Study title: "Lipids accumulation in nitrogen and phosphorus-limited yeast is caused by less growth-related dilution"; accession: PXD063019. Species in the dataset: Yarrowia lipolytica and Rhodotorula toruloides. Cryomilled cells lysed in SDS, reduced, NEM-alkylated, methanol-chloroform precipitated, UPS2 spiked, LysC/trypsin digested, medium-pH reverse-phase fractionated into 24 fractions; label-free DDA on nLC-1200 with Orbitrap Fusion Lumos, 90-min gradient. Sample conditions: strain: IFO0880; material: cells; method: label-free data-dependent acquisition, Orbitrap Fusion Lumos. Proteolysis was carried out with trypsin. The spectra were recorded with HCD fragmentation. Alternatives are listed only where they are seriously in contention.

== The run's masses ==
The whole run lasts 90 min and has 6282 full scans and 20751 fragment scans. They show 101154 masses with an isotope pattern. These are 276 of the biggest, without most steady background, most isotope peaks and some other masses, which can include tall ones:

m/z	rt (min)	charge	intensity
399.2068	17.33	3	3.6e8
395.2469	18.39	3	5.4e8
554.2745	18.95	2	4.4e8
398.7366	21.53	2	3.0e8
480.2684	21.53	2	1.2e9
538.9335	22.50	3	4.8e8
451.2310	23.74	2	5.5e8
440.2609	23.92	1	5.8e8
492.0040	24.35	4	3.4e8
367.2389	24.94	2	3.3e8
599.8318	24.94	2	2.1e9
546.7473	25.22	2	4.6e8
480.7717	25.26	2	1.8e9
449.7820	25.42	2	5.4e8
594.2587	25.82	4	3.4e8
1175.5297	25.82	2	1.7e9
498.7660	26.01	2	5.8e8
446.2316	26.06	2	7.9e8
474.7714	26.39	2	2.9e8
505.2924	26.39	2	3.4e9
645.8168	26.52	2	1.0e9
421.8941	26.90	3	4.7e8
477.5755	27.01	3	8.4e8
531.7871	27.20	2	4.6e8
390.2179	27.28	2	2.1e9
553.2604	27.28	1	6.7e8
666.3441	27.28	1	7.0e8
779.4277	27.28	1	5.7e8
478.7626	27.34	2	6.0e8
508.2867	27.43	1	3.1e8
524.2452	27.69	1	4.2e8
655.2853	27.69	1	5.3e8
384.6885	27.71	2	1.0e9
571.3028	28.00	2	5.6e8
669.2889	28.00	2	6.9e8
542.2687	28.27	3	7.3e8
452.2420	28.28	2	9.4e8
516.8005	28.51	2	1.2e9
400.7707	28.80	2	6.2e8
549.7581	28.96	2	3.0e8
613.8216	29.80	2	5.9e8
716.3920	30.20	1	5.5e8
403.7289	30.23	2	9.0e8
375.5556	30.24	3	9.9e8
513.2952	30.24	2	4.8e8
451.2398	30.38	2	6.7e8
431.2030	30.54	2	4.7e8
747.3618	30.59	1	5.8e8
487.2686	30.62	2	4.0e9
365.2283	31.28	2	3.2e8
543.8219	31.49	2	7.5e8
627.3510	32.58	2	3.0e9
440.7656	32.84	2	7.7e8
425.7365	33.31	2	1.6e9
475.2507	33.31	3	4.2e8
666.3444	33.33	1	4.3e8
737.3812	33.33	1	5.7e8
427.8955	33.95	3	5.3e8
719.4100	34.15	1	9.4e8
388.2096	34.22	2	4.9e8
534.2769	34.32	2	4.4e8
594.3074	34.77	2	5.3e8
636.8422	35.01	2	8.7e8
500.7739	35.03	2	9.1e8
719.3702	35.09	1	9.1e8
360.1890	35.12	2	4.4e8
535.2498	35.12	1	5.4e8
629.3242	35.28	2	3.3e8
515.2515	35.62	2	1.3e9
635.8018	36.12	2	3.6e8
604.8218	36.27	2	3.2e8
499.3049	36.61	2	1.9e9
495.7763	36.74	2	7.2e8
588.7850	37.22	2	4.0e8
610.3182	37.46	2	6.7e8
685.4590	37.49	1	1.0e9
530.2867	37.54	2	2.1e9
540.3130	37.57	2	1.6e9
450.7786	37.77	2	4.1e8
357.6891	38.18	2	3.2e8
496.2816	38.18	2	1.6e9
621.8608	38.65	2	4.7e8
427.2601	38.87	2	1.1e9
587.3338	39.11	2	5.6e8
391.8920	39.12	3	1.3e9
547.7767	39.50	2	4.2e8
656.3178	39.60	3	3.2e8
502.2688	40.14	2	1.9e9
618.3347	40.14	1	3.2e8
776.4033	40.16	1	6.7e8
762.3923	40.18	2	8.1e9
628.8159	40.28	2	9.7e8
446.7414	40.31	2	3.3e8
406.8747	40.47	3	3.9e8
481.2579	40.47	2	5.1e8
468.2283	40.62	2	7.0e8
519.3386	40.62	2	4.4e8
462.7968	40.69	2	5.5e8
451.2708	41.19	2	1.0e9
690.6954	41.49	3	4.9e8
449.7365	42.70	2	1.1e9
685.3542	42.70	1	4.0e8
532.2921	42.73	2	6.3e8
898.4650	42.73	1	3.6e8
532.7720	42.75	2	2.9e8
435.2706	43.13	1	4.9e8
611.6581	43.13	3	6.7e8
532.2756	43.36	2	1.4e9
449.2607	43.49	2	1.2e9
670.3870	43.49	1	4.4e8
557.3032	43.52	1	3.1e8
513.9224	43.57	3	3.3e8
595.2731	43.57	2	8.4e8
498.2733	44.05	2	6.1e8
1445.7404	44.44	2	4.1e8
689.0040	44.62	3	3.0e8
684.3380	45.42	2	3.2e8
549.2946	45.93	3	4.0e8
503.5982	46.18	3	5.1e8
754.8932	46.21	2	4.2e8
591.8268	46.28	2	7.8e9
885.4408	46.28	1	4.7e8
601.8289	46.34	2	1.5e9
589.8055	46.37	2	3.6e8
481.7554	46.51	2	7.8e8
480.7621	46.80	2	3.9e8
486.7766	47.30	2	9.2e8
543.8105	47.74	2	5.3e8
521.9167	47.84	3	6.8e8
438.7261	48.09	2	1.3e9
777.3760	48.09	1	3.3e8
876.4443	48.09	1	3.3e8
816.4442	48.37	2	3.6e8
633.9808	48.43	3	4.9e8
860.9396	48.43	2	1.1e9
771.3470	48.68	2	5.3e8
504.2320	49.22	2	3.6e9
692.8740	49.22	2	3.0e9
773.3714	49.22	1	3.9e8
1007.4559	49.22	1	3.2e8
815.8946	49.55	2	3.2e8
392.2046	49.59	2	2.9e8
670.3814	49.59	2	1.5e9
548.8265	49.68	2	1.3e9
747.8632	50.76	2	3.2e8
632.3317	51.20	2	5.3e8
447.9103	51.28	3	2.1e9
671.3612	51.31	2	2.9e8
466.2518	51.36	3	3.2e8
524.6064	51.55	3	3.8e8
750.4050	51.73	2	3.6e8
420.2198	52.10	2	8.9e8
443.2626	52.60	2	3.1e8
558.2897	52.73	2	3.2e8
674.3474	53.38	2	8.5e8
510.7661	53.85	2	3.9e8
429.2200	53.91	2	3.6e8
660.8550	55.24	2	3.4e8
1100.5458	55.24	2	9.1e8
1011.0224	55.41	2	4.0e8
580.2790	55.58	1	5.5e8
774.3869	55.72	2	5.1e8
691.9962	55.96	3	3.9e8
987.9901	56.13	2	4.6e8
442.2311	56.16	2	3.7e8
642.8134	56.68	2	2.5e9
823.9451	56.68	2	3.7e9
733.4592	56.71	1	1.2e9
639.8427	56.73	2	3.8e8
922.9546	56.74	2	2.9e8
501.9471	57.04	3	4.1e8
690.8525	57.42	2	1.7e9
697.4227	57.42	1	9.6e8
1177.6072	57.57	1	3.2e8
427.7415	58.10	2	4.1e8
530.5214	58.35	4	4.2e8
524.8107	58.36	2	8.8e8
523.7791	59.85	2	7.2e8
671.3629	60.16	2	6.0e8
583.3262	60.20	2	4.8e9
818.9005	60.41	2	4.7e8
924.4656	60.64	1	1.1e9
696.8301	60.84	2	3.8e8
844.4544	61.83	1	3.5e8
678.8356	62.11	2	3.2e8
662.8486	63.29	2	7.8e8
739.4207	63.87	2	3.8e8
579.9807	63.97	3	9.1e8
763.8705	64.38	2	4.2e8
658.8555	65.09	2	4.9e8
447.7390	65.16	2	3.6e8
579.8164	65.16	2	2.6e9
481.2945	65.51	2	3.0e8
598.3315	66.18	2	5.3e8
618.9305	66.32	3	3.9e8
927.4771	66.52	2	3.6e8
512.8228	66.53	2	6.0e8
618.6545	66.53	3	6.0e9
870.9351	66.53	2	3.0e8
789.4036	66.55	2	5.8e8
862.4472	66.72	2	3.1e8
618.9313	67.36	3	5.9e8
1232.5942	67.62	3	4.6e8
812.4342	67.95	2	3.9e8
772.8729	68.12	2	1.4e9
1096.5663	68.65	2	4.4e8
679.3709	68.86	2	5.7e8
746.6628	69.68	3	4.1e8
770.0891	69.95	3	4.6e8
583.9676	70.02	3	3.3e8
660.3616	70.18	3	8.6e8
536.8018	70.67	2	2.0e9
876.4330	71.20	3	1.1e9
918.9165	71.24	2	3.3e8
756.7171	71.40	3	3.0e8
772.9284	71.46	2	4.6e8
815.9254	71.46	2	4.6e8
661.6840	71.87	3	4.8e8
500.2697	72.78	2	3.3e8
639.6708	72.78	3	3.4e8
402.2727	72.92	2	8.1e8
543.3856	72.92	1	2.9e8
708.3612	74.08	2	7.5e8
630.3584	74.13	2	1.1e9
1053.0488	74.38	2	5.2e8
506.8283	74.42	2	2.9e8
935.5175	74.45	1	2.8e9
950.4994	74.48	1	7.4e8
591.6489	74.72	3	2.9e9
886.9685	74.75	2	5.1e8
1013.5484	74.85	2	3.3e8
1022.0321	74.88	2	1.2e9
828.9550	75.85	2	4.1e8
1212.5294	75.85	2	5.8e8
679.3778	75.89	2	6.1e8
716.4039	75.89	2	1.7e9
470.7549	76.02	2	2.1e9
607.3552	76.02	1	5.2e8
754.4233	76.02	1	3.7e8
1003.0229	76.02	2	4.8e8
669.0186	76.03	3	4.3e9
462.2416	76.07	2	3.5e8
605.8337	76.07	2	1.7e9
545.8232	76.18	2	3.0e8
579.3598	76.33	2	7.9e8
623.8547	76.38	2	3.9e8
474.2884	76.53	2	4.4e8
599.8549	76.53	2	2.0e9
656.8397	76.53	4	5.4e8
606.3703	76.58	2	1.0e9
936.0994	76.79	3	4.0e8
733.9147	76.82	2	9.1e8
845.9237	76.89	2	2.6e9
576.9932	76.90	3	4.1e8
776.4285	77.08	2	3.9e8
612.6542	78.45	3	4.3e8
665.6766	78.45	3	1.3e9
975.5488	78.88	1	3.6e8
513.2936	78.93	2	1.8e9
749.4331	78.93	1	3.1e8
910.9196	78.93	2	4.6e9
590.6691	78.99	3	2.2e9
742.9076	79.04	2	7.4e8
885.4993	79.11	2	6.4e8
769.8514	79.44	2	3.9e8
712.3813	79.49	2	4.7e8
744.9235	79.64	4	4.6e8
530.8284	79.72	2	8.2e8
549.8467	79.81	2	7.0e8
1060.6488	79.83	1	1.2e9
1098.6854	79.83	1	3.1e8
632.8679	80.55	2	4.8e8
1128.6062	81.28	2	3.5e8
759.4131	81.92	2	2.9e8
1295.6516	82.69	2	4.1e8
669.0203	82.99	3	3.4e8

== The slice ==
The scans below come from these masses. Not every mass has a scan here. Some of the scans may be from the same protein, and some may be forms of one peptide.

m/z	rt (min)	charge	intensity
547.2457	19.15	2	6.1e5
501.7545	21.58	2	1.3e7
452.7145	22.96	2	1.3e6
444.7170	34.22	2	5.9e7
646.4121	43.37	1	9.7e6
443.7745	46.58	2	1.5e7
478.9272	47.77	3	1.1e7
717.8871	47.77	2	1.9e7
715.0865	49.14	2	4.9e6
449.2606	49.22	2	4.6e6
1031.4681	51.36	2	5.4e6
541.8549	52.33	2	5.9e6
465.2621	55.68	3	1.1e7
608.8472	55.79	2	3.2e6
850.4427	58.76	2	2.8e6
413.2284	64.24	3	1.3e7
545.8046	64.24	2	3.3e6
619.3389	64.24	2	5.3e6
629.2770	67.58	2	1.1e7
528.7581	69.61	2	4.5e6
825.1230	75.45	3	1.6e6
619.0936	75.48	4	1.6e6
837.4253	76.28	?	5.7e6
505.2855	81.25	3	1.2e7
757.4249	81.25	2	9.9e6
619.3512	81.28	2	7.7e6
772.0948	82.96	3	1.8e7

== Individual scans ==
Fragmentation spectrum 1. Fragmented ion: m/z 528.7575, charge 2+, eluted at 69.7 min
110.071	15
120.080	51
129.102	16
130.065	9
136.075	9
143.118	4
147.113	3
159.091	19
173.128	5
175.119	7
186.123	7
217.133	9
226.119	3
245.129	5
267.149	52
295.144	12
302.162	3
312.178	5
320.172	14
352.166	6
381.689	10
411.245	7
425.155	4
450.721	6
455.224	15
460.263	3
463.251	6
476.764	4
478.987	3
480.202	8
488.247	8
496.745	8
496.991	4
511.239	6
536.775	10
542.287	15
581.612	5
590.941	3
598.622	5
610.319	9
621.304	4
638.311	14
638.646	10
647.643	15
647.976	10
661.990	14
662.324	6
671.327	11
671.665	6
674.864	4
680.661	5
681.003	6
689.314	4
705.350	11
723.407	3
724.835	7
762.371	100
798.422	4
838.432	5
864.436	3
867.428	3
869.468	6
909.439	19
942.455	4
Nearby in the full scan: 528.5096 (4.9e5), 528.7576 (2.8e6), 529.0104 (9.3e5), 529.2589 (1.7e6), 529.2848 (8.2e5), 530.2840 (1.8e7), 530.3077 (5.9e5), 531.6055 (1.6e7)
Annotation: y1 +R (175.119); y2 +H (312.178); y3 +V (411.245); y4 +M (542.287); y5 +Y (705.350); y6 +G (762.371); y6(2+) (381.689); y7 +F (909.439); y7(2+) (455.224); b2 +FF (295.144); b3 +G (352.166); a2 (267.149); immonium H (110.071); immonium F (120.080); immonium Y (136.075)
Match: FFGYMVHR - 99%
From: DNA-directed RNA polymerase subunit beta (FGENESH: predicted gene_5.606, A0A0K3CF98)

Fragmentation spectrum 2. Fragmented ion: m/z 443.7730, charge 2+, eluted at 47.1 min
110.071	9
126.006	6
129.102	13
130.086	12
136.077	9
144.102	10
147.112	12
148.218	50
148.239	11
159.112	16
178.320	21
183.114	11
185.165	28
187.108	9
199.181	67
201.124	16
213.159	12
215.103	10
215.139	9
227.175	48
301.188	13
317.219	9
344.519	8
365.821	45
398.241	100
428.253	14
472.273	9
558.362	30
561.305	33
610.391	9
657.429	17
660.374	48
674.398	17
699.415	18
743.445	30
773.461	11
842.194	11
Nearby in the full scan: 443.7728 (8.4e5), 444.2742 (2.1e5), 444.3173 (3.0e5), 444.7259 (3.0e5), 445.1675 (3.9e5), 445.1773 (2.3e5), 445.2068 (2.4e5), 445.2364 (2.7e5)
Annotation: y1 +K (147.112); y3 +PG (301.188); y4 +P (398.241); y5 +Y (561.305); y6 +V (660.374); y7 +L (773.461); b2 +LL (227.175); y1-18 (129.102); y1-17 (130.086); y2-17 (187.108); a2 (199.181); internal-LV-28 (185.165); internal-LV (213.159); immonium Y (136.077)
Match: LLVYPPGK - 98%
From: Proline-rich protein (AAT19DRAFT_11521, A0A2S9ZX00)

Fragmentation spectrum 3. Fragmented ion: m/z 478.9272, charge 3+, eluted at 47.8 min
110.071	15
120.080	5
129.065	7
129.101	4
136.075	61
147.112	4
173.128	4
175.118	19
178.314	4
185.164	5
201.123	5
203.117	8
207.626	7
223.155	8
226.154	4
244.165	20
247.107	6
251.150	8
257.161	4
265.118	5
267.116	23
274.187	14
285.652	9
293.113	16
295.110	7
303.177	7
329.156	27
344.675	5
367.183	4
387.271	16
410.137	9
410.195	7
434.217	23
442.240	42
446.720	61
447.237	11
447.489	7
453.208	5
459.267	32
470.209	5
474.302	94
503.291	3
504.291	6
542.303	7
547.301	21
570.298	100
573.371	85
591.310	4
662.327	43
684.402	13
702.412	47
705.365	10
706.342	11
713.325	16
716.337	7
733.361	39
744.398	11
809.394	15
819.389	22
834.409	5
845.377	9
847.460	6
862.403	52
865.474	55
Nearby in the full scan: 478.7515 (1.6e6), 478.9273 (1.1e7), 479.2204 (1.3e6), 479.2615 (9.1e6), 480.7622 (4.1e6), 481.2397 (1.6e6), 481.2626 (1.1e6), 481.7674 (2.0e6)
Annotation: y1 +R (175.118); y2 +V (274.187); y3 +I (387.271); y4 +S (474.302); y5 +V (573.371); y6 +E (702.412); y7 +Y (865.474); b3 +RGD (329.156); b4 +I (442.240); b5 +Q (570.298); b5(2+) (285.652); b6 +Y (733.361); b6(2+) (367.183); b7 +E (862.403); y2-17 (257.161); y6-18 (684.402); y7-18 (847.460); b6-17 (716.337); b7-17 (845.377); a5 (542.303); a6 (705.365); a7 (834.409); internal-SI-28 (173.128); internal-SI (201.123); internal-YE-28 (265.118); internal-YE (293.113); immonium Y (136.075)
Match: RGDIQYEVSIVR - 99%
From: DNA-directed RNA polymerase subunit beta (FGENESH: predicted gene_5.606, A0A0K3CF98)
Looks chimeric with: M[Oxidation]FDIMQR (2+, m/z 478.72): b2 (295.110); y2 (303.177); b3 (410.137); y3 (434.217); y4 (547.301); y5 (662.327); y6 (809.394)

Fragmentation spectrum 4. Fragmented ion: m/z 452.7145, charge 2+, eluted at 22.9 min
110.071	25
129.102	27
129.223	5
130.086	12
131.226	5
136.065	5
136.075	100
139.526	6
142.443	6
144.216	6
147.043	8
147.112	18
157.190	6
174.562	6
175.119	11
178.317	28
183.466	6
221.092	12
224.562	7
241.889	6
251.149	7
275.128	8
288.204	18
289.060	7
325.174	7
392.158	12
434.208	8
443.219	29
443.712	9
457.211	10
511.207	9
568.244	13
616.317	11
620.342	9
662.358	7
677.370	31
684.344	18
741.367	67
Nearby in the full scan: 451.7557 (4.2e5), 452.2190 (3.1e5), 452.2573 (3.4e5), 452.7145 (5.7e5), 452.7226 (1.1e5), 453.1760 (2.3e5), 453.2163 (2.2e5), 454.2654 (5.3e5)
Annotation: y1 +K (147.112); y3 +M[Oxidation]Y (457.211); y5 +VQ (684.344); y6 +G (741.367); b2 +YG (221.092); y1-18 (129.102); y1-17 (130.086); y4-17 (568.244); y5-64 (620.342); precursor-18(2+) (443.712); immonium Y (136.075)
Match: YGVQM[Oxidation]YK - 95%
From: Serine/threonine-protein phosphatase (FGENESH: predicted gene_8.454, A0A0K3CIF2)

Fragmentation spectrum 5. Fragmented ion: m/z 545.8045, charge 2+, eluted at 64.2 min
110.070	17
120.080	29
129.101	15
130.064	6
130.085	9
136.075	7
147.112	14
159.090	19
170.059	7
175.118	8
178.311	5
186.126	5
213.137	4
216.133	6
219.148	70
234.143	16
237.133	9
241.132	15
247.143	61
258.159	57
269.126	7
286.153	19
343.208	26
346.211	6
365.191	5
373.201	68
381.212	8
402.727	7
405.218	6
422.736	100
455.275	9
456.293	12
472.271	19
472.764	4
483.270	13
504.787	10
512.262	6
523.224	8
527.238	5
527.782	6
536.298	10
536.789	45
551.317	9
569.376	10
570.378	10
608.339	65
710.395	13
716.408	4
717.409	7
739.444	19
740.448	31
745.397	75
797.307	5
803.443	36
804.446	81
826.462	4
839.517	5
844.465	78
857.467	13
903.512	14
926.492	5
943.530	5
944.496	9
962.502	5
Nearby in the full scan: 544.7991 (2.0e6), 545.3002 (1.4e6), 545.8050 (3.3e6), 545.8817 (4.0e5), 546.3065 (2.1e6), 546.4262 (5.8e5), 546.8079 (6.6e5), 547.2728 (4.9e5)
Annotation: y1 +K (147.112); y2 +S (234.143); y3 +F (381.212); y5 +GL (551.317); y6 +G (608.339); y7 +H (745.397); y7(2+) (373.201); y8 +V (844.465); y8(2+) (422.736); y9 +V (943.530); y9(2+) (472.271); b2 +FV (247.143); b3 +V (346.211); b4 +H (483.270); b7 +GGL (710.395); b8 +F (857.467); b9 +S (944.496); y1-18 (129.101); y1-17 (130.085); y2-18 (216.133); y8-18 (826.462); b9-18 (926.492); a2 (219.148); a4 (455.275); internal-VH (237.133); internal-HGGL (365.191); immonium H (110.070); immonium F (120.080)
Match: FVVHGGLFSK - 99%
From: Serine/threonine-protein phosphatase (FGENESH: predicted gene_8.454, A0A0K3CIF2)

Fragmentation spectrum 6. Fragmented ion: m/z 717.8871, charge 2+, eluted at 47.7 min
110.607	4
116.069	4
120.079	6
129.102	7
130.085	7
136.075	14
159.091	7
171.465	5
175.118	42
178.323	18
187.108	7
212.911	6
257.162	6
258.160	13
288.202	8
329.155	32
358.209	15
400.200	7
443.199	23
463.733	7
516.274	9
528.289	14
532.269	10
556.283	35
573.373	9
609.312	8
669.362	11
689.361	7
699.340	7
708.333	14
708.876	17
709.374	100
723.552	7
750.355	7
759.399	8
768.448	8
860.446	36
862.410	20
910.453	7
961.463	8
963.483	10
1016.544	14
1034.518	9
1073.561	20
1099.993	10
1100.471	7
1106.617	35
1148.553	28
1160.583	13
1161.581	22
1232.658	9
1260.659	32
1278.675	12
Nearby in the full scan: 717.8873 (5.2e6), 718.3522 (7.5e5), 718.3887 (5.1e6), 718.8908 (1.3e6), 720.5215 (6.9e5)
The same neutral mass as scan 3, at another charge and at about the same time. Recurring here: that scan's b3, b7, y1 and y5.
Annotation: y1 +R (175.118); y5 (573.373); y9 (1106.617); y11 +GD (1278.675); b3 +RGD (329.155); b7 (862.410); b8 +V (961.463); b10 +SI (1161.581); b11 +V (1260.659); y2-17 (257.162); a11 (1232.658); precursor-18(2+) (708.876); precursor-17(2+) (709.374); internal-VS (187.108); immonium Y (136.075)
Match: RGDIQYEVSIVR - 99%
From: DNA-directed RNA polymerase subunit beta (FGENESH: predicted gene_5.606, A0A0K3CF98)
Looks chimeric with: TDGSGGVTNLDEIR (2+, m/z 717.35): y2 (288.202); y4 (532.269); y6 (759.399); y7 (860.446); y10 (1073.561); y11 (1160.583)

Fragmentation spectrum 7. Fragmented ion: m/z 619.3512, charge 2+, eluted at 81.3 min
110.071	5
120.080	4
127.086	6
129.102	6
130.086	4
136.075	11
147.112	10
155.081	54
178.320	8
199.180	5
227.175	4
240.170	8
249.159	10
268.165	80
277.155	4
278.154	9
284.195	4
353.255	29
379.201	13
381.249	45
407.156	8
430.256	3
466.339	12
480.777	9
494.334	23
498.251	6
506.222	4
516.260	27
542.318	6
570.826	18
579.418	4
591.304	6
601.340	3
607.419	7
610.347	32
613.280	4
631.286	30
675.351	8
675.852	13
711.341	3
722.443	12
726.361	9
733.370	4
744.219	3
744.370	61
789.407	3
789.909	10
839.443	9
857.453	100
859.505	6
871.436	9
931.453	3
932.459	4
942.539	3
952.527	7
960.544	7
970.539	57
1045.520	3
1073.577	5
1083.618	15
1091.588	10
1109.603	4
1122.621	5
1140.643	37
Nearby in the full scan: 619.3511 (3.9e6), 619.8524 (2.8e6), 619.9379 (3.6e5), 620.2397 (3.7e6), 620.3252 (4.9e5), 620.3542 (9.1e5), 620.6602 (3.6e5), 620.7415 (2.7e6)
Annotation: y1 +K (147.112); y2 +M (278.154); y3 +T (379.201); y4 +H (516.260); y5 +D (631.286); y6 +L (744.370); y7 +L (857.453); y8 +L (970.539); y9 +L (1083.618); y9(2+) (542.318); y10 +G (1140.643); y10(2+) (570.826); b2 +PG (155.081); b3 +L (268.165); b4 +L (381.249); b5 +L (494.334); b6 +L (607.419); b7 +D (722.443); b8 +H (859.505); b8(2+) (430.256); b9 +T (960.544); b9(2+) (480.777); b10 +M (1091.588); y1-18 (129.102); y1-17 (130.086); y4-18 (498.251); y5-18 (613.280); y6-18 (726.361); y7-18 (839.443); y8-18 (952.527); y10-18 (1122.621); b9-18 (942.539); b10-18 (1073.577); a2 (127.086); a3 (240.170); a4 (353.255); a5 (466.339); a6 (579.418); precursor-18(2+) (610.347); internal-LL-28 (199.180); internal-LL (227.175); internal-GLL (284.195); immonium H (110.071)
Match: PGLLLLDHTMK - 99%
From: Glycosyl transferase (FGENESH: predicted gene_5.516, A0A0K3CF00)

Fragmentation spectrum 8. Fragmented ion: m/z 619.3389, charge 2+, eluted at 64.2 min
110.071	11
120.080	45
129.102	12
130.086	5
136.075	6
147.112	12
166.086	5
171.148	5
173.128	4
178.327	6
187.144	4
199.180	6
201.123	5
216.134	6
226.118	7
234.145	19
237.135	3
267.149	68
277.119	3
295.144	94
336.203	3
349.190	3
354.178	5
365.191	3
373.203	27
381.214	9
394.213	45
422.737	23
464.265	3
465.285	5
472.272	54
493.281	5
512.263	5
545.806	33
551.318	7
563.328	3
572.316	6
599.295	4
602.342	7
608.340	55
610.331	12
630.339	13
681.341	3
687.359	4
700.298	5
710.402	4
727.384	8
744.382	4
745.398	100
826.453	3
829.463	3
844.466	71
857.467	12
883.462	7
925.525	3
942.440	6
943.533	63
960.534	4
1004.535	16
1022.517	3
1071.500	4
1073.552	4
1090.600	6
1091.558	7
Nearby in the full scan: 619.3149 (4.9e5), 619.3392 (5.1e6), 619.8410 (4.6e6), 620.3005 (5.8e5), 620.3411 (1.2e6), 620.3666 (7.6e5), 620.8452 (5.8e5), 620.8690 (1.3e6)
Compared with scan 5, the neutral mass is about 147.07 Da heavier. Shared peaks include that scan's y5, y6, y7, y7(2+), y8, y8(2+), y9 and y9(2+). Shifted by that mass: that scan's b2 to 394.213 (b3 here), b3 to 493.281 (b4 here), b4 to 630.339 (b5 here), b7 to 857.467 (b8 here), b8 to 1004.535 (b9 here).
Annotation: y1 +K (147.112); y2 +S (234.145); y3 +F (381.214); y5 +GL (551.318); y6 +G (608.340); y7 +H (745.398); y7(2+) (373.203); y8 +V (844.466); y8(2+) (422.737); y9 +V (943.533); y9(2+) (472.272); y10 +F (1090.600); y10(2+) (545.806); b2 +FF (295.144); b3 +V (394.213); b4 +V (493.281); b5 +H (630.339); b6 +G (687.359); b7 +G (744.382); b8 +L (857.467); b9 +F (1004.535); b10 +S (1091.558); y1-18 (129.102); y1-17 (130.086); y2-18 (216.134); y7-18 (727.384); y8-18 (826.453); y9-18 (925.525); b10-18 (1073.552); a2 (267.149); a4 (465.285); a5 (602.342); precursor-18(2+) (610.331); internal-VH (237.135); internal-VVH (336.203); internal-HGGL (365.191); immonium H (110.071); immonium F (120.080)
Match: FFVVHGGLFSK - 99%
From: Serine/threonine-protein phosphatase (FGENESH: predicted gene_8.454, A0A0K3CIF2)

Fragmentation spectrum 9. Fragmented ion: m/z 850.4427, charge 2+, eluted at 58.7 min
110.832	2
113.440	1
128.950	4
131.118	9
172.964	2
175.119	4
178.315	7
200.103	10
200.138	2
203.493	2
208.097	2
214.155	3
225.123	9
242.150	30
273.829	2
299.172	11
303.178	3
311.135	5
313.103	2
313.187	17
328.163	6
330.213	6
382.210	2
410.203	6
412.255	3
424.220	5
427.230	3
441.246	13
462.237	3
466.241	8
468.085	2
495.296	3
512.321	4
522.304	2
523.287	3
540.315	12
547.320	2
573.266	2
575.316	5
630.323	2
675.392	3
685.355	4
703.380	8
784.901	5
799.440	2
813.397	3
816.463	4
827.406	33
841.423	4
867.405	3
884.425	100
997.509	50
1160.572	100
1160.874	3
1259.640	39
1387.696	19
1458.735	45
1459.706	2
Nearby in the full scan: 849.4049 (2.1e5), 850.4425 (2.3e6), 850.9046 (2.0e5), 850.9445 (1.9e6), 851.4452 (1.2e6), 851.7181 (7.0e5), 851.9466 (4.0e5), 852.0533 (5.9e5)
Annotation: y1 +R (175.119); y2 +Q (303.178); y3 +Y (466.241); y6 +PTY (827.406); y7 +G (884.425); y8 +L (997.509); y9 +Y (1160.572); y10 +V (1259.640); y10(2+) (630.323); y11 +Q (1387.696); y12 +A (1458.735); b2 +LQ (242.150); b3 +A (313.187); b4 +Q (441.246); b5 +V (540.315); b6 +Y (703.380); b7 +L (816.463); y7-17 (867.405); y13-18(2+) (784.901); b2-17 (225.123); b4-17 (424.220); b5-18 (522.304); b5-17 (523.287); b7-17 (799.440); a2 (214.155); a5 (512.321); internal-QA (200.103); internal-AQV (299.172); internal-QAQ (328.163); internal-QAQV (427.230); internal-AQVY (462.237)
Match: LQAQVYLGPTYYQR - 99%
From: DNA-directed RNA polymerase subunit beta (FGENESH: predicted gene_5.606, A0A0K3CF98)

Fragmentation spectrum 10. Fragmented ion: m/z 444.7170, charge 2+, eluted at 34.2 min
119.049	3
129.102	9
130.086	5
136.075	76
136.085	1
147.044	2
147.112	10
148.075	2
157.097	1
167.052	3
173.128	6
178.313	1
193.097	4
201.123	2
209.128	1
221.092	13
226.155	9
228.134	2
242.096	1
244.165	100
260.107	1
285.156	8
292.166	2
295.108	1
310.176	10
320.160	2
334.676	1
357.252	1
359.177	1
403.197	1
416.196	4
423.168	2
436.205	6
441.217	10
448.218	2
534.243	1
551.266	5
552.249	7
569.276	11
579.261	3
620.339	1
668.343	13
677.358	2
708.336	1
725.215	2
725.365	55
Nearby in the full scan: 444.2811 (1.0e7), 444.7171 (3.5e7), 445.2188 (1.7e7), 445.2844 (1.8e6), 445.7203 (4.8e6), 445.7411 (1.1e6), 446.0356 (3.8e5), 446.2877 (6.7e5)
Against scan 4, this peptide measures about 16.00 Da lighter. Recurring here: scan 4's b2 and y1. Shifted by that mass: that scan's y3 to 441.217, y5 to 668.343, y6 to 725.365.
Annotation: y1 +K (147.112); y2 +Y (310.176); y3 +M (441.217); y4 +Q (569.276); y5 +V (668.343); y5(2+) (334.676); y6 +G (725.365); b2 +YG (221.092); b3 +V (320.160); b4 +Q (448.218); b5 +M (579.261); y1-18 (129.102); y1-17 (130.086); y4-18 (551.266); y4-17 (552.249); y6-17 (708.336); a2 (193.097); a3 (292.166); precursor-17(2+) (436.205); internal-GV (157.097); internal-VQ (228.134); internal-QM (260.107); internal-GVQ (285.156); internal-VQM (359.177); internal-GVQM (416.196); internal-QMY (423.168); immonium Y (136.075)
Match: YGVQMYK - 99%
From: Serine/threonine-protein phosphatase (FGENESH: predicted gene_8.454, A0A0K3CIF2)

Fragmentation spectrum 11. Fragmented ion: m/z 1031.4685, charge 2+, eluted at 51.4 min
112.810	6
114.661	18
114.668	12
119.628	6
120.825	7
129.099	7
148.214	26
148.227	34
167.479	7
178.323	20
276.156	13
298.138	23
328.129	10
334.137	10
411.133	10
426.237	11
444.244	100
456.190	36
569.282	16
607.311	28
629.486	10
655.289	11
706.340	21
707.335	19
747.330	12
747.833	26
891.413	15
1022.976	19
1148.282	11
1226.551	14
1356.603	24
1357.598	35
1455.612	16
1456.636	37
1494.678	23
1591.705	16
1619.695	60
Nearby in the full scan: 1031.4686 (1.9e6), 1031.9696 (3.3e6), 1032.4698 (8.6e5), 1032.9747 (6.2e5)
Annotation: y2 +EK (276.156); y4 +PA (444.244); y5 +Y (607.311); y13 (1356.603); y14(2+) +H (747.330); b2 +C[Nethylmaleimide]V (328.129); b3 +Q (456.190); b4 +I (569.282); b5 +H (706.340); b8 +GGA (891.413); b13 (1455.612); y4-18 (426.237); b12-17(2+) (655.289); precursor-17(2+) (1022.976); internal-PAE (298.138); y13+i (1357.598)
Match: C[Nethylmaleimide]VQIHGGAGYNTEYPAEK - 90%
From: Medium-chain specific acyl-CoA dehydrogenase, mitochondrial (AAT19DRAFT_12570, A0A2T0AGM9)

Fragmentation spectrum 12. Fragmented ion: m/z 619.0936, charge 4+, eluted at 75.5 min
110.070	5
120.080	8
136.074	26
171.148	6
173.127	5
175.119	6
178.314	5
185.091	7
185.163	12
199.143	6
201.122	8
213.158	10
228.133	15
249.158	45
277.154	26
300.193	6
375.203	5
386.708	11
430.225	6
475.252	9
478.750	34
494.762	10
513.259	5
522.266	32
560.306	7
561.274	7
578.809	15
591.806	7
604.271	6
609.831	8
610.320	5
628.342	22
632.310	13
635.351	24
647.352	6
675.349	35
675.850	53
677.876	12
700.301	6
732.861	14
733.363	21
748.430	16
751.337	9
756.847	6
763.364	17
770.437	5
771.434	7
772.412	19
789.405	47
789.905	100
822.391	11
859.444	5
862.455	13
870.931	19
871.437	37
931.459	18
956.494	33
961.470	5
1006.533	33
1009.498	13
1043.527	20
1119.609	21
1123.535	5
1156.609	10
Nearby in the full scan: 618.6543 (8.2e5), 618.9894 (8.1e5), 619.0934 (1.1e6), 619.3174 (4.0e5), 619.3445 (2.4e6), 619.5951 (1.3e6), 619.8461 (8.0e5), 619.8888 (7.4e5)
Annotation: y1 +R (175.119); y5 (675.349); y6 +P (772.412); y6(2+) (386.708); y7 +S (859.444); y7(2+) (430.225); y8 +P (956.494); y8(2+) (478.750); y9 +S (1043.527); y10 +L (1156.609); y10(2+) (578.809); y11(2+) +V (628.342); y12(2+) +V (677.876); b4 (522.266); b5 +L (635.351); b6 +L (748.430); b8(2+) +NS (475.252); b9 +G (1006.533); b10 +L (1119.609); b10(2+) (560.306); y9-18(2+) (513.259); b9-18(2+) (494.762); internal-VV-28 (171.148); internal-LS-28 (173.127); internal-SP (185.091); internal-LV-28 (185.163); internal-VV (199.143); internal-LS (201.122); internal-LV (213.158); internal-LN (228.133); internal-LY-28 (249.158); internal-LY (277.154); internal-VLS (300.193); immonium H (110.070); immonium Y (136.074)
Match: RTYTLLNSGLVVLSPSPSLYHR - 99%
From: Glycosyl transferase (FGENESH: predicted gene_5.516, A0A0K3CF00)

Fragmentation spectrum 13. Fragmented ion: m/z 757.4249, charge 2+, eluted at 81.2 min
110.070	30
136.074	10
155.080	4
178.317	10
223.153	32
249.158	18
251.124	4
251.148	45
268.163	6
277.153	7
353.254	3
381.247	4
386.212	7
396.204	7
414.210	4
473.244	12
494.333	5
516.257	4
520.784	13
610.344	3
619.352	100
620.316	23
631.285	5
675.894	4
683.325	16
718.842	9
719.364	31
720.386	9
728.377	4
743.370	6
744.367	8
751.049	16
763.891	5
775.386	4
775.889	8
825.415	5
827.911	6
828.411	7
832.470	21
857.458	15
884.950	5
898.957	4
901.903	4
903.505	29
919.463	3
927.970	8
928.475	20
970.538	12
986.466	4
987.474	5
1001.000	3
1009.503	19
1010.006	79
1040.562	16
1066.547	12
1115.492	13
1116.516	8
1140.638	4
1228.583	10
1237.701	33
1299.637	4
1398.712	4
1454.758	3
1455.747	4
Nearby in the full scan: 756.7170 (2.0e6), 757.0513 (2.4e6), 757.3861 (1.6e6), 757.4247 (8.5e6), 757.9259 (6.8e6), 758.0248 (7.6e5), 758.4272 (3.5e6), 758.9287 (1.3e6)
Against scan 7, this peptide measures about 276.15 Da heavier. Recurring here: scan 7's y4, y5, y6, y7, y8 and y10.
Annotation: y4 (516.257); y5 +D (631.285); y6 +L (744.367); y7 +L (857.458); y8 +L (970.538); y10 +GL (1140.638); y11 +P (1237.701); y11(2+) (619.352); y12(2+) +L (675.894); b2 +YL (277.153); y11-18(2+) (610.344); a2 (249.158); internal-LPG (268.163); internal-LPGL (381.247); internal-PGLLL (494.333); immonium H (110.070); immonium Y (136.074)
Match: YLPGLLLLDHTMK - 99%
From: Glycosyl transferase (FGENESH: predicted gene_5.516, A0A0K3CF00)
Looks chimeric with: HLYSLEAGDEIHALVFSPNR (3+, m/z 756.72): b2 (251.148); y3 (386.212); b3 (414.210); y4 (473.244); y5 (620.316); b6 (743.370); y7 (832.470); y8 (903.505); y9 (1040.562); b10 (1115.492); b11 (1228.583)

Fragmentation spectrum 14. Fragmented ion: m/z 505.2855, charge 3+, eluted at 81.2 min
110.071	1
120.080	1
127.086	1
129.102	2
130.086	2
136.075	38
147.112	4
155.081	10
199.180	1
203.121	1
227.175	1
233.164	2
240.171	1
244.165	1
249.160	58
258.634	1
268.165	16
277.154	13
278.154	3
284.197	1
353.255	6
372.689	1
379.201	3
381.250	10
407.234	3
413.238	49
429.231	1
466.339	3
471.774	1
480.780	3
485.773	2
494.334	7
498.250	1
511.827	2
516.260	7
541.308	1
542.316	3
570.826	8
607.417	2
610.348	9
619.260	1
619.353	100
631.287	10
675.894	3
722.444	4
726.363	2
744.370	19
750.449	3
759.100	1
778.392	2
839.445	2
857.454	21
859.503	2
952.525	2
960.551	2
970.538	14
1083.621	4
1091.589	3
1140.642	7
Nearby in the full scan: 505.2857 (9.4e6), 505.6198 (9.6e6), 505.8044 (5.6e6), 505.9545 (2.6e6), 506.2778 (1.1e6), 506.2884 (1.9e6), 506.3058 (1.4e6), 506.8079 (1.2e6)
Same neutral mass as scan 13, in a different charge state and at about the same time. Recurring here: scan 13's y4, y5, y6, y7, y8, y10, y11(2+) and y12(2+).
Annotation: y1 +K (147.112); y2 +M (278.154); y3 +T (379.201); y4 +H (516.260); y4(2+) (258.634); y5 +D (631.287); y6 +L (744.370); y6(2+) (372.689); y7 +L (857.454); y7(2+) (429.231); y8 +L (970.538); y8(2+) (485.773); y9 +L (1083.621); y9(2+) (542.316); y10 +G (1140.642); y10(2+) (570.826); y11(2+) +P (619.353); y11(3+) (413.238); y12(2+) +L (675.894); b2 +YL (277.154); y1-18 (129.102); y1-17 (130.086); y4-18 (498.250); y6-18 (726.363); y7-18 (839.445); y8-18 (952.525); y11-18(2+) (610.348); a2 (249.160); internal-PG-28 (127.086); internal-PG (155.081); internal-LL-28 (199.180); internal-LL (227.175); internal-LPG (268.165); internal-GLL (284.197); internal-LPGL (381.250); internal-PGLLL (494.334); internal-PGLLLL (607.417); immonium H (110.071); immonium Y (136.075)
Match: YLPGLLLLDHTMK - 99%
From: Glycosyl transferase (FGENESH: predicted gene_5.516, A0A0K3CF00)

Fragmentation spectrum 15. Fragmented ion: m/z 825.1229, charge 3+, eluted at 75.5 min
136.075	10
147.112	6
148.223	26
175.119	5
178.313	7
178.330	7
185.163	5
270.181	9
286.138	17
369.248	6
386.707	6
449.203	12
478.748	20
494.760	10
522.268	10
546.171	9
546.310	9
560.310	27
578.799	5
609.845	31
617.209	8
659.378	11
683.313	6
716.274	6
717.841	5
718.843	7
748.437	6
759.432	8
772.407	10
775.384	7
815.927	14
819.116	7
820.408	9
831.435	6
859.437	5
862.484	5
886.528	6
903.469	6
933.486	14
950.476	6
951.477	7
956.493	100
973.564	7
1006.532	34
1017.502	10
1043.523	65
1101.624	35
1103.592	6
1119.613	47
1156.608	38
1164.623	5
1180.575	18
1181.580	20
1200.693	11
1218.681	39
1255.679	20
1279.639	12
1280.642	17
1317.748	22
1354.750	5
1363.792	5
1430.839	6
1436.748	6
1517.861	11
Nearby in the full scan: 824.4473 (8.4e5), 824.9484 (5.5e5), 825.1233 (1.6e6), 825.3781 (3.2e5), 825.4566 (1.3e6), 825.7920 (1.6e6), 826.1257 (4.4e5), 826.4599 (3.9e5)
Same neutral mass as scan 12, in a different charge state and at about the same time. Shared peaks include scan 12's y6, y6(2+), y7, y8, y8(2+), y9, y10 and y10(2+).
Annotation: y1 +R (175.119); y6 (772.407); y6(2+) (386.707); y7 +S (859.437); y8 +P (956.493); y8(2+) (478.748); y9 +S (1043.523); y10 +L (1156.608); y10(2+) (578.799); y11 +V (1255.679); y12 +V (1354.750); b4 (522.268); b6 +LL (748.437); b7 +N (862.484); b9 +SG (1006.532); b10 +L (1119.613); b10(2+) (560.310); b11 +V (1218.681); b11(2+) (609.845); b12 +V (1317.748); b12(2+) (659.378); b13 +L (1430.839); b14 +S (1517.861); b14(2+) (759.432); b9-18(2+) (494.760); precursor-18(3+) (819.116); internal-GLV (270.181); internal-GLVV (369.248); immonium Y (136.075)
Match: RTYTLLNSGLVVLSPSPSLYHR - 99%
From: Glycosyl transferase (FGENESH: predicted gene_5.516, A0A0K3CF00)

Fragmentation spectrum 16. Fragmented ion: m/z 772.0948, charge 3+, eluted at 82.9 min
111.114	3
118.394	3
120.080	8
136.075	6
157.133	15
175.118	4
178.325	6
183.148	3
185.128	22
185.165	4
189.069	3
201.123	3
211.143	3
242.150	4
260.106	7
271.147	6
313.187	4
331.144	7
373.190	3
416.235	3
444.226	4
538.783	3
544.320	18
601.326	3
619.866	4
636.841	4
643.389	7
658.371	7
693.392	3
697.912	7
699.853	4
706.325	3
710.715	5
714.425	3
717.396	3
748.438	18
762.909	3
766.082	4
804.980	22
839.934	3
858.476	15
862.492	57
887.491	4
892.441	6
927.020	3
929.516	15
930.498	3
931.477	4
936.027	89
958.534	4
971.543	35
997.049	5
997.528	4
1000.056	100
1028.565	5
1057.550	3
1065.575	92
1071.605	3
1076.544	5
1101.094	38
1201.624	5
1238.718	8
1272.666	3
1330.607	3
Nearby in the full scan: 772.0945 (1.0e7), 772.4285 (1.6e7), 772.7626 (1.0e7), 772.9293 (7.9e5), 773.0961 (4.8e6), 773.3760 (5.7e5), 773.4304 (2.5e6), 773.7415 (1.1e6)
Annotation: y1 +R (175.118); y5 (544.320); y6 +V (643.389); y7 +A (714.425); y9 +SG (858.476); y10 +A (929.516); y13 +PLV (1238.718); y13(2+) (619.866); y14(2+) +R (697.912); y15(2+) +T (748.438); y16(2+) +I (804.980); y17(2+) +D (862.492); y18(2+) +F (936.027); y19(2+) +A (971.543); y20(2+) +G (1000.056); y21(2+) +M (1065.575); y21(3+) (710.715); y22(2+) +A (1101.094); b2 +IA (185.128); b4 +MG (373.190); b5 +A (444.226); b7 +FD (706.325); b10 +ITR (1076.544); b10(2+) (538.783); y18-18(2+) (927.020); a2 (157.133); a5 (416.235); precursor-18(3+) (766.082); internal-PL-28 (183.148); internal-MG (189.069); internal-PL (211.143); internal-GLA (242.150); internal-AMG (260.106); internal-LAQ (313.187); internal-AMGA (331.144); immonium F (120.080)
Match: IAMGAFDITRPLVASGAVGLAQR - 99%
From: Medium-chain specific acyl-CoA dehydrogenase, mitochondrial (AAT19DRAFT_12570, A0A2T0AGM9)

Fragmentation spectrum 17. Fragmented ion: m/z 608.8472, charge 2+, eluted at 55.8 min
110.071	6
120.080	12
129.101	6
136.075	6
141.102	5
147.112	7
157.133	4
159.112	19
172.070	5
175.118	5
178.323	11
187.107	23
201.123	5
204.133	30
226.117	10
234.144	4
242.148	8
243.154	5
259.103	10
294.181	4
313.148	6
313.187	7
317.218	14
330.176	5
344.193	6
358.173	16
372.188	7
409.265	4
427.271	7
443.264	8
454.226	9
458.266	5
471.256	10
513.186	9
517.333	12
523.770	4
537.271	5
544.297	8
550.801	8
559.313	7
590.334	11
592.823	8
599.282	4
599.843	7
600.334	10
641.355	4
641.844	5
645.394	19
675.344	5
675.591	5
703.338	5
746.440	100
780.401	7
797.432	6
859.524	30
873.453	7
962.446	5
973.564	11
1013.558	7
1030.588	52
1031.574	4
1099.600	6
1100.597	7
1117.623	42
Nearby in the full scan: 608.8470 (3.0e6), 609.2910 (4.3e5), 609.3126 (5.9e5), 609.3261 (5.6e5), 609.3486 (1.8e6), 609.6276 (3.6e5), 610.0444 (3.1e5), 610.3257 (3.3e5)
Annotation: y1 +K (147.112); y2 +G (204.133); y3 +L (317.218); y5 +SL (517.333); y6 +Q (645.394); y7 +T (746.440); y8 +I (859.524); y9 +N (973.564); y10 +G (1030.588); y11 +S (1117.623); y11(2+) (559.313); b2 +VS (187.107); b4 +GN (358.173); b5 +I (471.256); b10 (1013.558); y1-18 (129.101); y11-18 (1099.600); y11-17 (1100.597); y11-17(2+) (550.801); b3-18 (226.117); b5-17 (454.226); a2 (159.112); a4 (330.176); a5 (443.264); precursor-18(2+) (599.843); precursor-17(2+) (600.334); internal-GN (172.070); internal-SL (201.123); internal-SGN (259.103); internal-SGNI (372.188)
Match: VSGNITQSLLGK - 99%
From: BY PROTMAP: gi|472587049|gb|EMS24548.1| MFS transporter, siderochrome-iron transporter [Rhodosporidium toruloides NP11] gi|647394766|emb|CDR36000.1| RHTO0S01e11980g1_1 [Rhodosporidium toruloides] (FGENESH: predicted gene_2.369, A0A0K3C6P7)

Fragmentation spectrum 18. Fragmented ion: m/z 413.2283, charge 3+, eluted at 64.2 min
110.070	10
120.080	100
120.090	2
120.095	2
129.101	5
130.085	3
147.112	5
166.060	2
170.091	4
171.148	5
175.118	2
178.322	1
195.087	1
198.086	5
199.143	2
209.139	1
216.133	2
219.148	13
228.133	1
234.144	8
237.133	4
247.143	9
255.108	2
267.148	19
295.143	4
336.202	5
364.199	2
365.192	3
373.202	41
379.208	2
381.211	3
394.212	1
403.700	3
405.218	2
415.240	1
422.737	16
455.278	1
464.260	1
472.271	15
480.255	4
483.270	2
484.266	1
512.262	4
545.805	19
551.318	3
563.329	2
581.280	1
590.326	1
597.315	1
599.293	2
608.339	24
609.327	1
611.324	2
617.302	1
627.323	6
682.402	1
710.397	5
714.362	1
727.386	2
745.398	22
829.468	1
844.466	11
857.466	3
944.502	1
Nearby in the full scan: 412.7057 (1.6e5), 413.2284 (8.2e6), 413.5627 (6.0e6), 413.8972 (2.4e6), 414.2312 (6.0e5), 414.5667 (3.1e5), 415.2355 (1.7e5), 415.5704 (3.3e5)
The same neutral mass as scan 8, in a different charge state and at about the same time. Shared peaks include scan 8's y5, y6, y7, y7(2+), y8, y8(2+), y9(2+) and y10(2+).
Annotation: y1 +K (147.112); y2 +S (234.144); y3 +F (381.211); y5 +GL (551.318); y6 +G (608.339); y7 +H (745.398); y7(2+) (373.202); y8 +V (844.466); y8(2+) (422.737); y9(2+) +V (472.271); y10(2+) +F (545.805); b2 +FF (295.143); b3 +V (394.212); b8 (857.466); y1-18 (129.101); y1-17 (130.085); y2-18 (216.133); y6-18 (590.326); y7-18 (727.386); y7-18(2+) (364.199); a2 (267.148); a8 (829.468); internal-VV-28 (171.148); internal-HG (195.087); internal-VV (199.143); internal-VH-28 (209.139); internal-FV-28 (219.148); internal-GGL (228.133); internal-VH (237.133); internal-FV (247.143); internal-VVH (336.202); internal-HGGL (365.192); internal-FVVH (483.270); immonium H (110.070); immonium F (120.080)
Match: FFVVHGGLFSK - 99%
From: Serine/threonine-protein phosphatase (FGENESH: predicted gene_8.454, A0A0K3CIF2)

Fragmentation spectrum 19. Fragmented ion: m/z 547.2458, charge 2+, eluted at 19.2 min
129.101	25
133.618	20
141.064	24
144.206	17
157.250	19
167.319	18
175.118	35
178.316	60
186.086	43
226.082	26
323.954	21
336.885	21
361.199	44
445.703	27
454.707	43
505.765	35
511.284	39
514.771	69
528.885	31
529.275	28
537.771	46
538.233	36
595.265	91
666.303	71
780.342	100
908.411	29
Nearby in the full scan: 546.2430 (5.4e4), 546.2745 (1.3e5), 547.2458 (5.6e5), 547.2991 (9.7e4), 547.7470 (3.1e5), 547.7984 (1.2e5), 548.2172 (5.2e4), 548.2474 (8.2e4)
Annotation: y1 +R (175.118); y2 +W (361.199); y4 +SM[Oxidation] (595.265); y5 +A (666.303); y6 +N (780.342); y7 +Q (908.411); y7(2+) (454.707); b2 +AN (186.086); y7-18(2+) (445.703); precursor-18(2+) (538.233)
Match: ANQNASM[Oxidation]WR - 90%
From: BY PROTMAP: gi|472587049|gb|EMS24548.1| MFS transporter, siderochrome-iron transporter [Rhodosporidium toruloides NP11] gi|647394766|emb|CDR36000.1| RHTO0S01e11980g1_1 [Rhodosporidium toruloides] (FGENESH: predicted gene_2.369, A0A0K3C6P7)

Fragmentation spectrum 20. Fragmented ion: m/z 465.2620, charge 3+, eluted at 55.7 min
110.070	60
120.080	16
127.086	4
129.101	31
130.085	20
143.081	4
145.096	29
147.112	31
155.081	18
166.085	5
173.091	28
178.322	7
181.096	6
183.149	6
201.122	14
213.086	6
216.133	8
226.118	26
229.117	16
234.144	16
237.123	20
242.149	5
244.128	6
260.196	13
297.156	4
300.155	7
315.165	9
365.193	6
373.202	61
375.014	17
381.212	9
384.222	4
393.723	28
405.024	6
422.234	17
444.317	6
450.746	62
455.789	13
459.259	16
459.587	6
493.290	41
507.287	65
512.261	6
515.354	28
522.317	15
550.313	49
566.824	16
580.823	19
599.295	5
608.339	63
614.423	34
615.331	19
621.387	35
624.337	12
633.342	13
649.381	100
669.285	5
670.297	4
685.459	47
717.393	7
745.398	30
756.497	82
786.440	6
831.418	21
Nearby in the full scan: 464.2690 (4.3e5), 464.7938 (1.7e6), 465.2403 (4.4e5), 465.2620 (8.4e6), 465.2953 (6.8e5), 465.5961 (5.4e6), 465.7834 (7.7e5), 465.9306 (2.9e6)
Compared with scan 8, this peptide measures about 156.10 Da heavier. The peaks in common include that scan's y1, y2, y3, y6, y7 and y7(2+). Shifted by that mass: that scan's b3 to 550.313 (b4 here), b4 to 649.381 (b5 here), b5 to 786.440 (b6 here).
Annotation: y1 +K (147.112); y2 +S (234.144); y3 +F (381.212); y6 +GGL (608.339); y7 +H (745.398); y7(2+) (373.202); b4 (550.313); b5 +V (649.381); b6 +H (786.440); b6(2+) (393.723); b7(2+) +G (422.234); b8(2+) +G (450.746); b9(2+) +L (507.287); b10(2+) +F (580.823); b11(2+) +S (624.337); y1-18 (129.101); y1-17 (130.085); y2-18 (216.133); b11-18(2+) (615.331); a4 (522.317); a5 (621.387); precursor-18(3+) (459.259); precursor-17(3+) (459.587); internal-HGGL (365.193); immonium H (110.070); immonium F (120.080)
Match: RFFVVHGGLFSK - 99%
From: Serine/threonine-protein phosphatase (FGENESH: predicted gene_8.454, A0A0K3CIF2)
Looks chimeric with: ATAAVAALLK (2+, m/z 464.79): b2 (173.091); b3 (244.128); y2 (260.196); b4 (315.165); y4 (444.317); y5 (515.354); y6 (614.423); y7 (685.459); y8 (756.497)

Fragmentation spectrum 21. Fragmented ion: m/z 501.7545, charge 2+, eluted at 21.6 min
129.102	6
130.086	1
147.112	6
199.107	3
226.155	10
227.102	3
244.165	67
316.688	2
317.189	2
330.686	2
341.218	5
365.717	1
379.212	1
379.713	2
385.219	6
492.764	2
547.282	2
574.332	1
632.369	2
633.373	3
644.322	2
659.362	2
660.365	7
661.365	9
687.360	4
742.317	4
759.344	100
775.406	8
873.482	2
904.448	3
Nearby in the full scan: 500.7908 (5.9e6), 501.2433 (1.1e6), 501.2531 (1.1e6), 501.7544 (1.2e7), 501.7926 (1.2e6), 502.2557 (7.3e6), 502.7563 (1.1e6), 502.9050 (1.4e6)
Annotation: y1 +K (147.112); y2 +P (244.165); b3 +RLD (385.219); b6 +GMA (644.322); b7 +D (759.344); y1-18 (129.102); y1-17 (130.086); y2-18 (226.155); b7-17 (742.317)
Match: RLDGMADPK - 95%
From: 3-hydroxyacyl-CoA dehydrogenase (FGENESH: predicted gene_15.129, A0A0K3CQL1)

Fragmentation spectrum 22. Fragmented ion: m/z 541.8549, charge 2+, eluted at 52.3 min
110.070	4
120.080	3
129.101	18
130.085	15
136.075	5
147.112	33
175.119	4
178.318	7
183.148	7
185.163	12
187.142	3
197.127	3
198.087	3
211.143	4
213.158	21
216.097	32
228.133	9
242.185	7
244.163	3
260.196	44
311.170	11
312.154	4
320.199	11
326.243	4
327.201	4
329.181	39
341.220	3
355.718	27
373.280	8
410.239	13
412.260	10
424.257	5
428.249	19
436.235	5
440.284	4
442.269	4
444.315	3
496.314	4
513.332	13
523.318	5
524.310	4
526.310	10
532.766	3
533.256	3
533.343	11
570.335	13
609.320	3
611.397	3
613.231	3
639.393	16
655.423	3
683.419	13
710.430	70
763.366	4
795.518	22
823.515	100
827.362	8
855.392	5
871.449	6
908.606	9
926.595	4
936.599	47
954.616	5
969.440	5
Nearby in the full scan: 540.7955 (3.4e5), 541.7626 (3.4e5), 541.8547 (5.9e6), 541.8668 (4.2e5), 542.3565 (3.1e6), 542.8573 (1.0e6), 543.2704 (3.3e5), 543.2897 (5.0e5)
Annotation: y1 +K (147.112); y2 +L (260.196); y3 +I (373.280); y4 +A (444.315); y9 (926.595); b4 (412.260); b5 +N (526.310); b6 +L (639.393); b6(2+) (320.199); b7 +A (710.430); b7(2+) (355.718); b8 +I (823.515); b9 +L (936.599); y1-18 (129.101); y1-17 (130.085); y2-18 (242.185); a6 (611.397); a8 (795.518); a9 (908.606); precursor-17(2+) (533.343); internal-NL (228.133)
Match: RAIANLAILK - 99%
From: Serine/threonine-protein phosphatase (FGENESH: predicted gene_8.454, A0A0K3CIF2)

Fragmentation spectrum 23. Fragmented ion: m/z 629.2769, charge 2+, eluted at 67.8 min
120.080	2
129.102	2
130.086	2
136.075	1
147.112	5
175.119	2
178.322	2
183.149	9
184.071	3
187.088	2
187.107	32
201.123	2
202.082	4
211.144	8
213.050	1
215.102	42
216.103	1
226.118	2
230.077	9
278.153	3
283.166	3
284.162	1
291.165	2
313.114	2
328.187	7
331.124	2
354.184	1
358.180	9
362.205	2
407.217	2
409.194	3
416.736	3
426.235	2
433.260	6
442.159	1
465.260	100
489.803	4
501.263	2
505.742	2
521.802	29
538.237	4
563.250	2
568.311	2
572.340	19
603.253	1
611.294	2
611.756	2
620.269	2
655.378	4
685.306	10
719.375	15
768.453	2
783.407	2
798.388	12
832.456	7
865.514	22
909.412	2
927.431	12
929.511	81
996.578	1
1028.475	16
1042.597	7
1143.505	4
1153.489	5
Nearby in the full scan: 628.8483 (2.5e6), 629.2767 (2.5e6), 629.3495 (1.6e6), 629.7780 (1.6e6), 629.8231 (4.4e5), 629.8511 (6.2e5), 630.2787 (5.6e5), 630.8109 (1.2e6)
Annotation: y1 +K (147.112); y2 +M (278.153); y3 +M (409.194); y4 +E (538.237); y5 +F (685.306); y6 +L (798.388); y7 +E (927.431); y8 +T (1028.475); y9 +D (1143.505); b2 +ND (230.077); b3 +T (331.124); y1-18 (129.102); y1-17 (130.086); y7-18 (909.412); y8-18(2+) (505.742); y9-18(2+) (563.250); b2-17 (213.050); b3-18 (313.114); b4-18 (442.159); a2 (202.082); precursor-18(2+) (620.269); immonium F (120.080)
Match: NDTELFEMMK - 99%
From: DNA-directed RNA polymerase subunit beta (FGENESH: predicted gene_5.606, A0A0K3CF98)

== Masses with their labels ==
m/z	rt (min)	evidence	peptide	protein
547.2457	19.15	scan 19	ANQNASM[Oxidation]WR	BY PROTMAP: gi|472587049|gb|EMS24548.1| MFS transporter, siderochrome-iron transporter [Rhodosporidium toruloides NP11] gi|647394766|emb|CDR36000.1| RHTO0S01e11980g1_1 [Rhodosporidium toruloides] (A0A0K3C6P7)
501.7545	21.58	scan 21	RLDGMADPK	3-hydroxyacyl-CoA dehydrogenase (A0A0K3CQL1)
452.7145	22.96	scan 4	YGVQM[Oxidation]YK	Serine/threonine-protein phosphatase (A0A0K3CIF2)
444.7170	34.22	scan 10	YGVQMYK	Serine/threonine-protein phosphatase (A0A0K3CIF2)
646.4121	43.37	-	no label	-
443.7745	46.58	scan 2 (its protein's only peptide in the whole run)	LLVYPPGK	Proline-rich protein (A0A2S9ZX00) (rests on one peptide)
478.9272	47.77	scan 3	RGDIQYEVSIVR	DNA-directed RNA polymerase subunit beta (A0A0K3CF98)
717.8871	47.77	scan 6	RGDIQYEVSIVR	DNA-directed RNA polymerase subunit beta (A0A0K3CF98)
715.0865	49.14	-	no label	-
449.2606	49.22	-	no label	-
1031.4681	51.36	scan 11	C[Nethylmaleimide]VQIHGGAGYNTEYPAEK	Medium-chain specific acyl-CoA dehydrogenase, mitochondrial (A0A2T0AGM9)
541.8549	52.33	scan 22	RAIANLAILK	Serine/threonine-protein phosphatase (A0A0K3CIF2)
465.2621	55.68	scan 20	RFFVVHGGLFSK	Serine/threonine-protein phosphatase (A0A0K3CIF2)
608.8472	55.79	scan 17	VSGNITQSLLGK	BY PROTMAP: gi|472587049|gb|EMS24548.1| MFS transporter, siderochrome-iron transporter [Rhodosporidium toruloides NP11] gi|647394766|emb|CDR36000.1| RHTO0S01e11980g1_1 [Rhodosporidium toruloides] (A0A0K3C6P7)
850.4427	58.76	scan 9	LQAQVYLGPTYYQR	DNA-directed RNA polymerase subunit beta (A0A0K3CF98)
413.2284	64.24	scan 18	FFVVHGGLFSK	Serine/threonine-protein phosphatase (A0A0K3CIF2)
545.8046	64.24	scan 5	FVVHGGLFSK	Serine/threonine-protein phosphatase (A0A0K3CIF2)
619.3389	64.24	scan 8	FFVVHGGLFSK	Serine/threonine-protein phosphatase (A0A0K3CIF2)
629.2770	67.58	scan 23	NDTELFEMMK	DNA-directed RNA polymerase subunit beta (A0A0K3CF98)
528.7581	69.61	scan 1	FFGYMVHR	DNA-directed RNA polymerase subunit beta (A0A0K3CF98)
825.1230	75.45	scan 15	RTYTLLNSGLVVLSPSPSLYHR	Glycosyl transferase (A0A0K3CF00)
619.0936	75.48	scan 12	RTYTLLNSGLVVLSPSPSLYHR	Glycosyl transferase (A0A0K3CF00)
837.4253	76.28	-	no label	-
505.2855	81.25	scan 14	YLPGLLLLDHTMK	Glycosyl transferase (A0A0K3CF00)
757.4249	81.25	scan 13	YLPGLLLLDHTMK	Glycosyl transferase (A0A0K3CF00)
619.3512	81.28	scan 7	PGLLLLDHTMK	Glycosyl transferase (A0A0K3CF00)
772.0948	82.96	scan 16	IAMGAFDITRPLVASGAVGLAQR	Medium-chain specific acyl-CoA dehydrogenase, mitochondrial (A0A2T0AGM9)

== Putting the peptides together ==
- Scans 1, 3, 6, 9 and 23: 4 peptides of DNA-directed RNA polymerase subunit beta (FGENESH: predicted gene_5.606, A0A0K3CF98). These scans cover residues 331-340, 402-409, 630-641 and 1103-1116 of its 1254 residues.
- Scans 4, 5, 8, 10, 18, 20 and 22: 5 peptides of Serine/threonine-protein phosphatase (FGENESH: predicted gene_8.454, A0A0K3CIF2). These scans cover residues 147-156, 372-378 and 418-429 of its 571 residues.
- Scans 7, 12, 13, 14 and 15: 3 peptides of Glycosyl transferase (FGENESH: predicted gene_5.516, A0A0K3CF00). These scans cover residues 21-33 and 178-199 of its 336 residues.
- Scans 11 and 16: 2 peptides of Medium-chain specific acyl-CoA dehydrogenase, mitochondrial (AAT19DRAFT_12570, A0A2T0AGM9). These scans cover residues 267-289 and 368-385 of its 416 residues.
- Scans 17 and 19: 2 peptides of BY PROTMAP: gi|472587049|gb|EMS24548.1| MFS transporter, siderochrome-iron transporter [Rhodosporidium toruloides NP11] gi|647394766|emb|CDR36000.1| RHTO0S01e11980g1_1 [Rhodosporidium toruloides] (FGENESH: predicted gene_2.369, A0A0K3C6P7). These scans cover residues 203-223 of its 601 residues.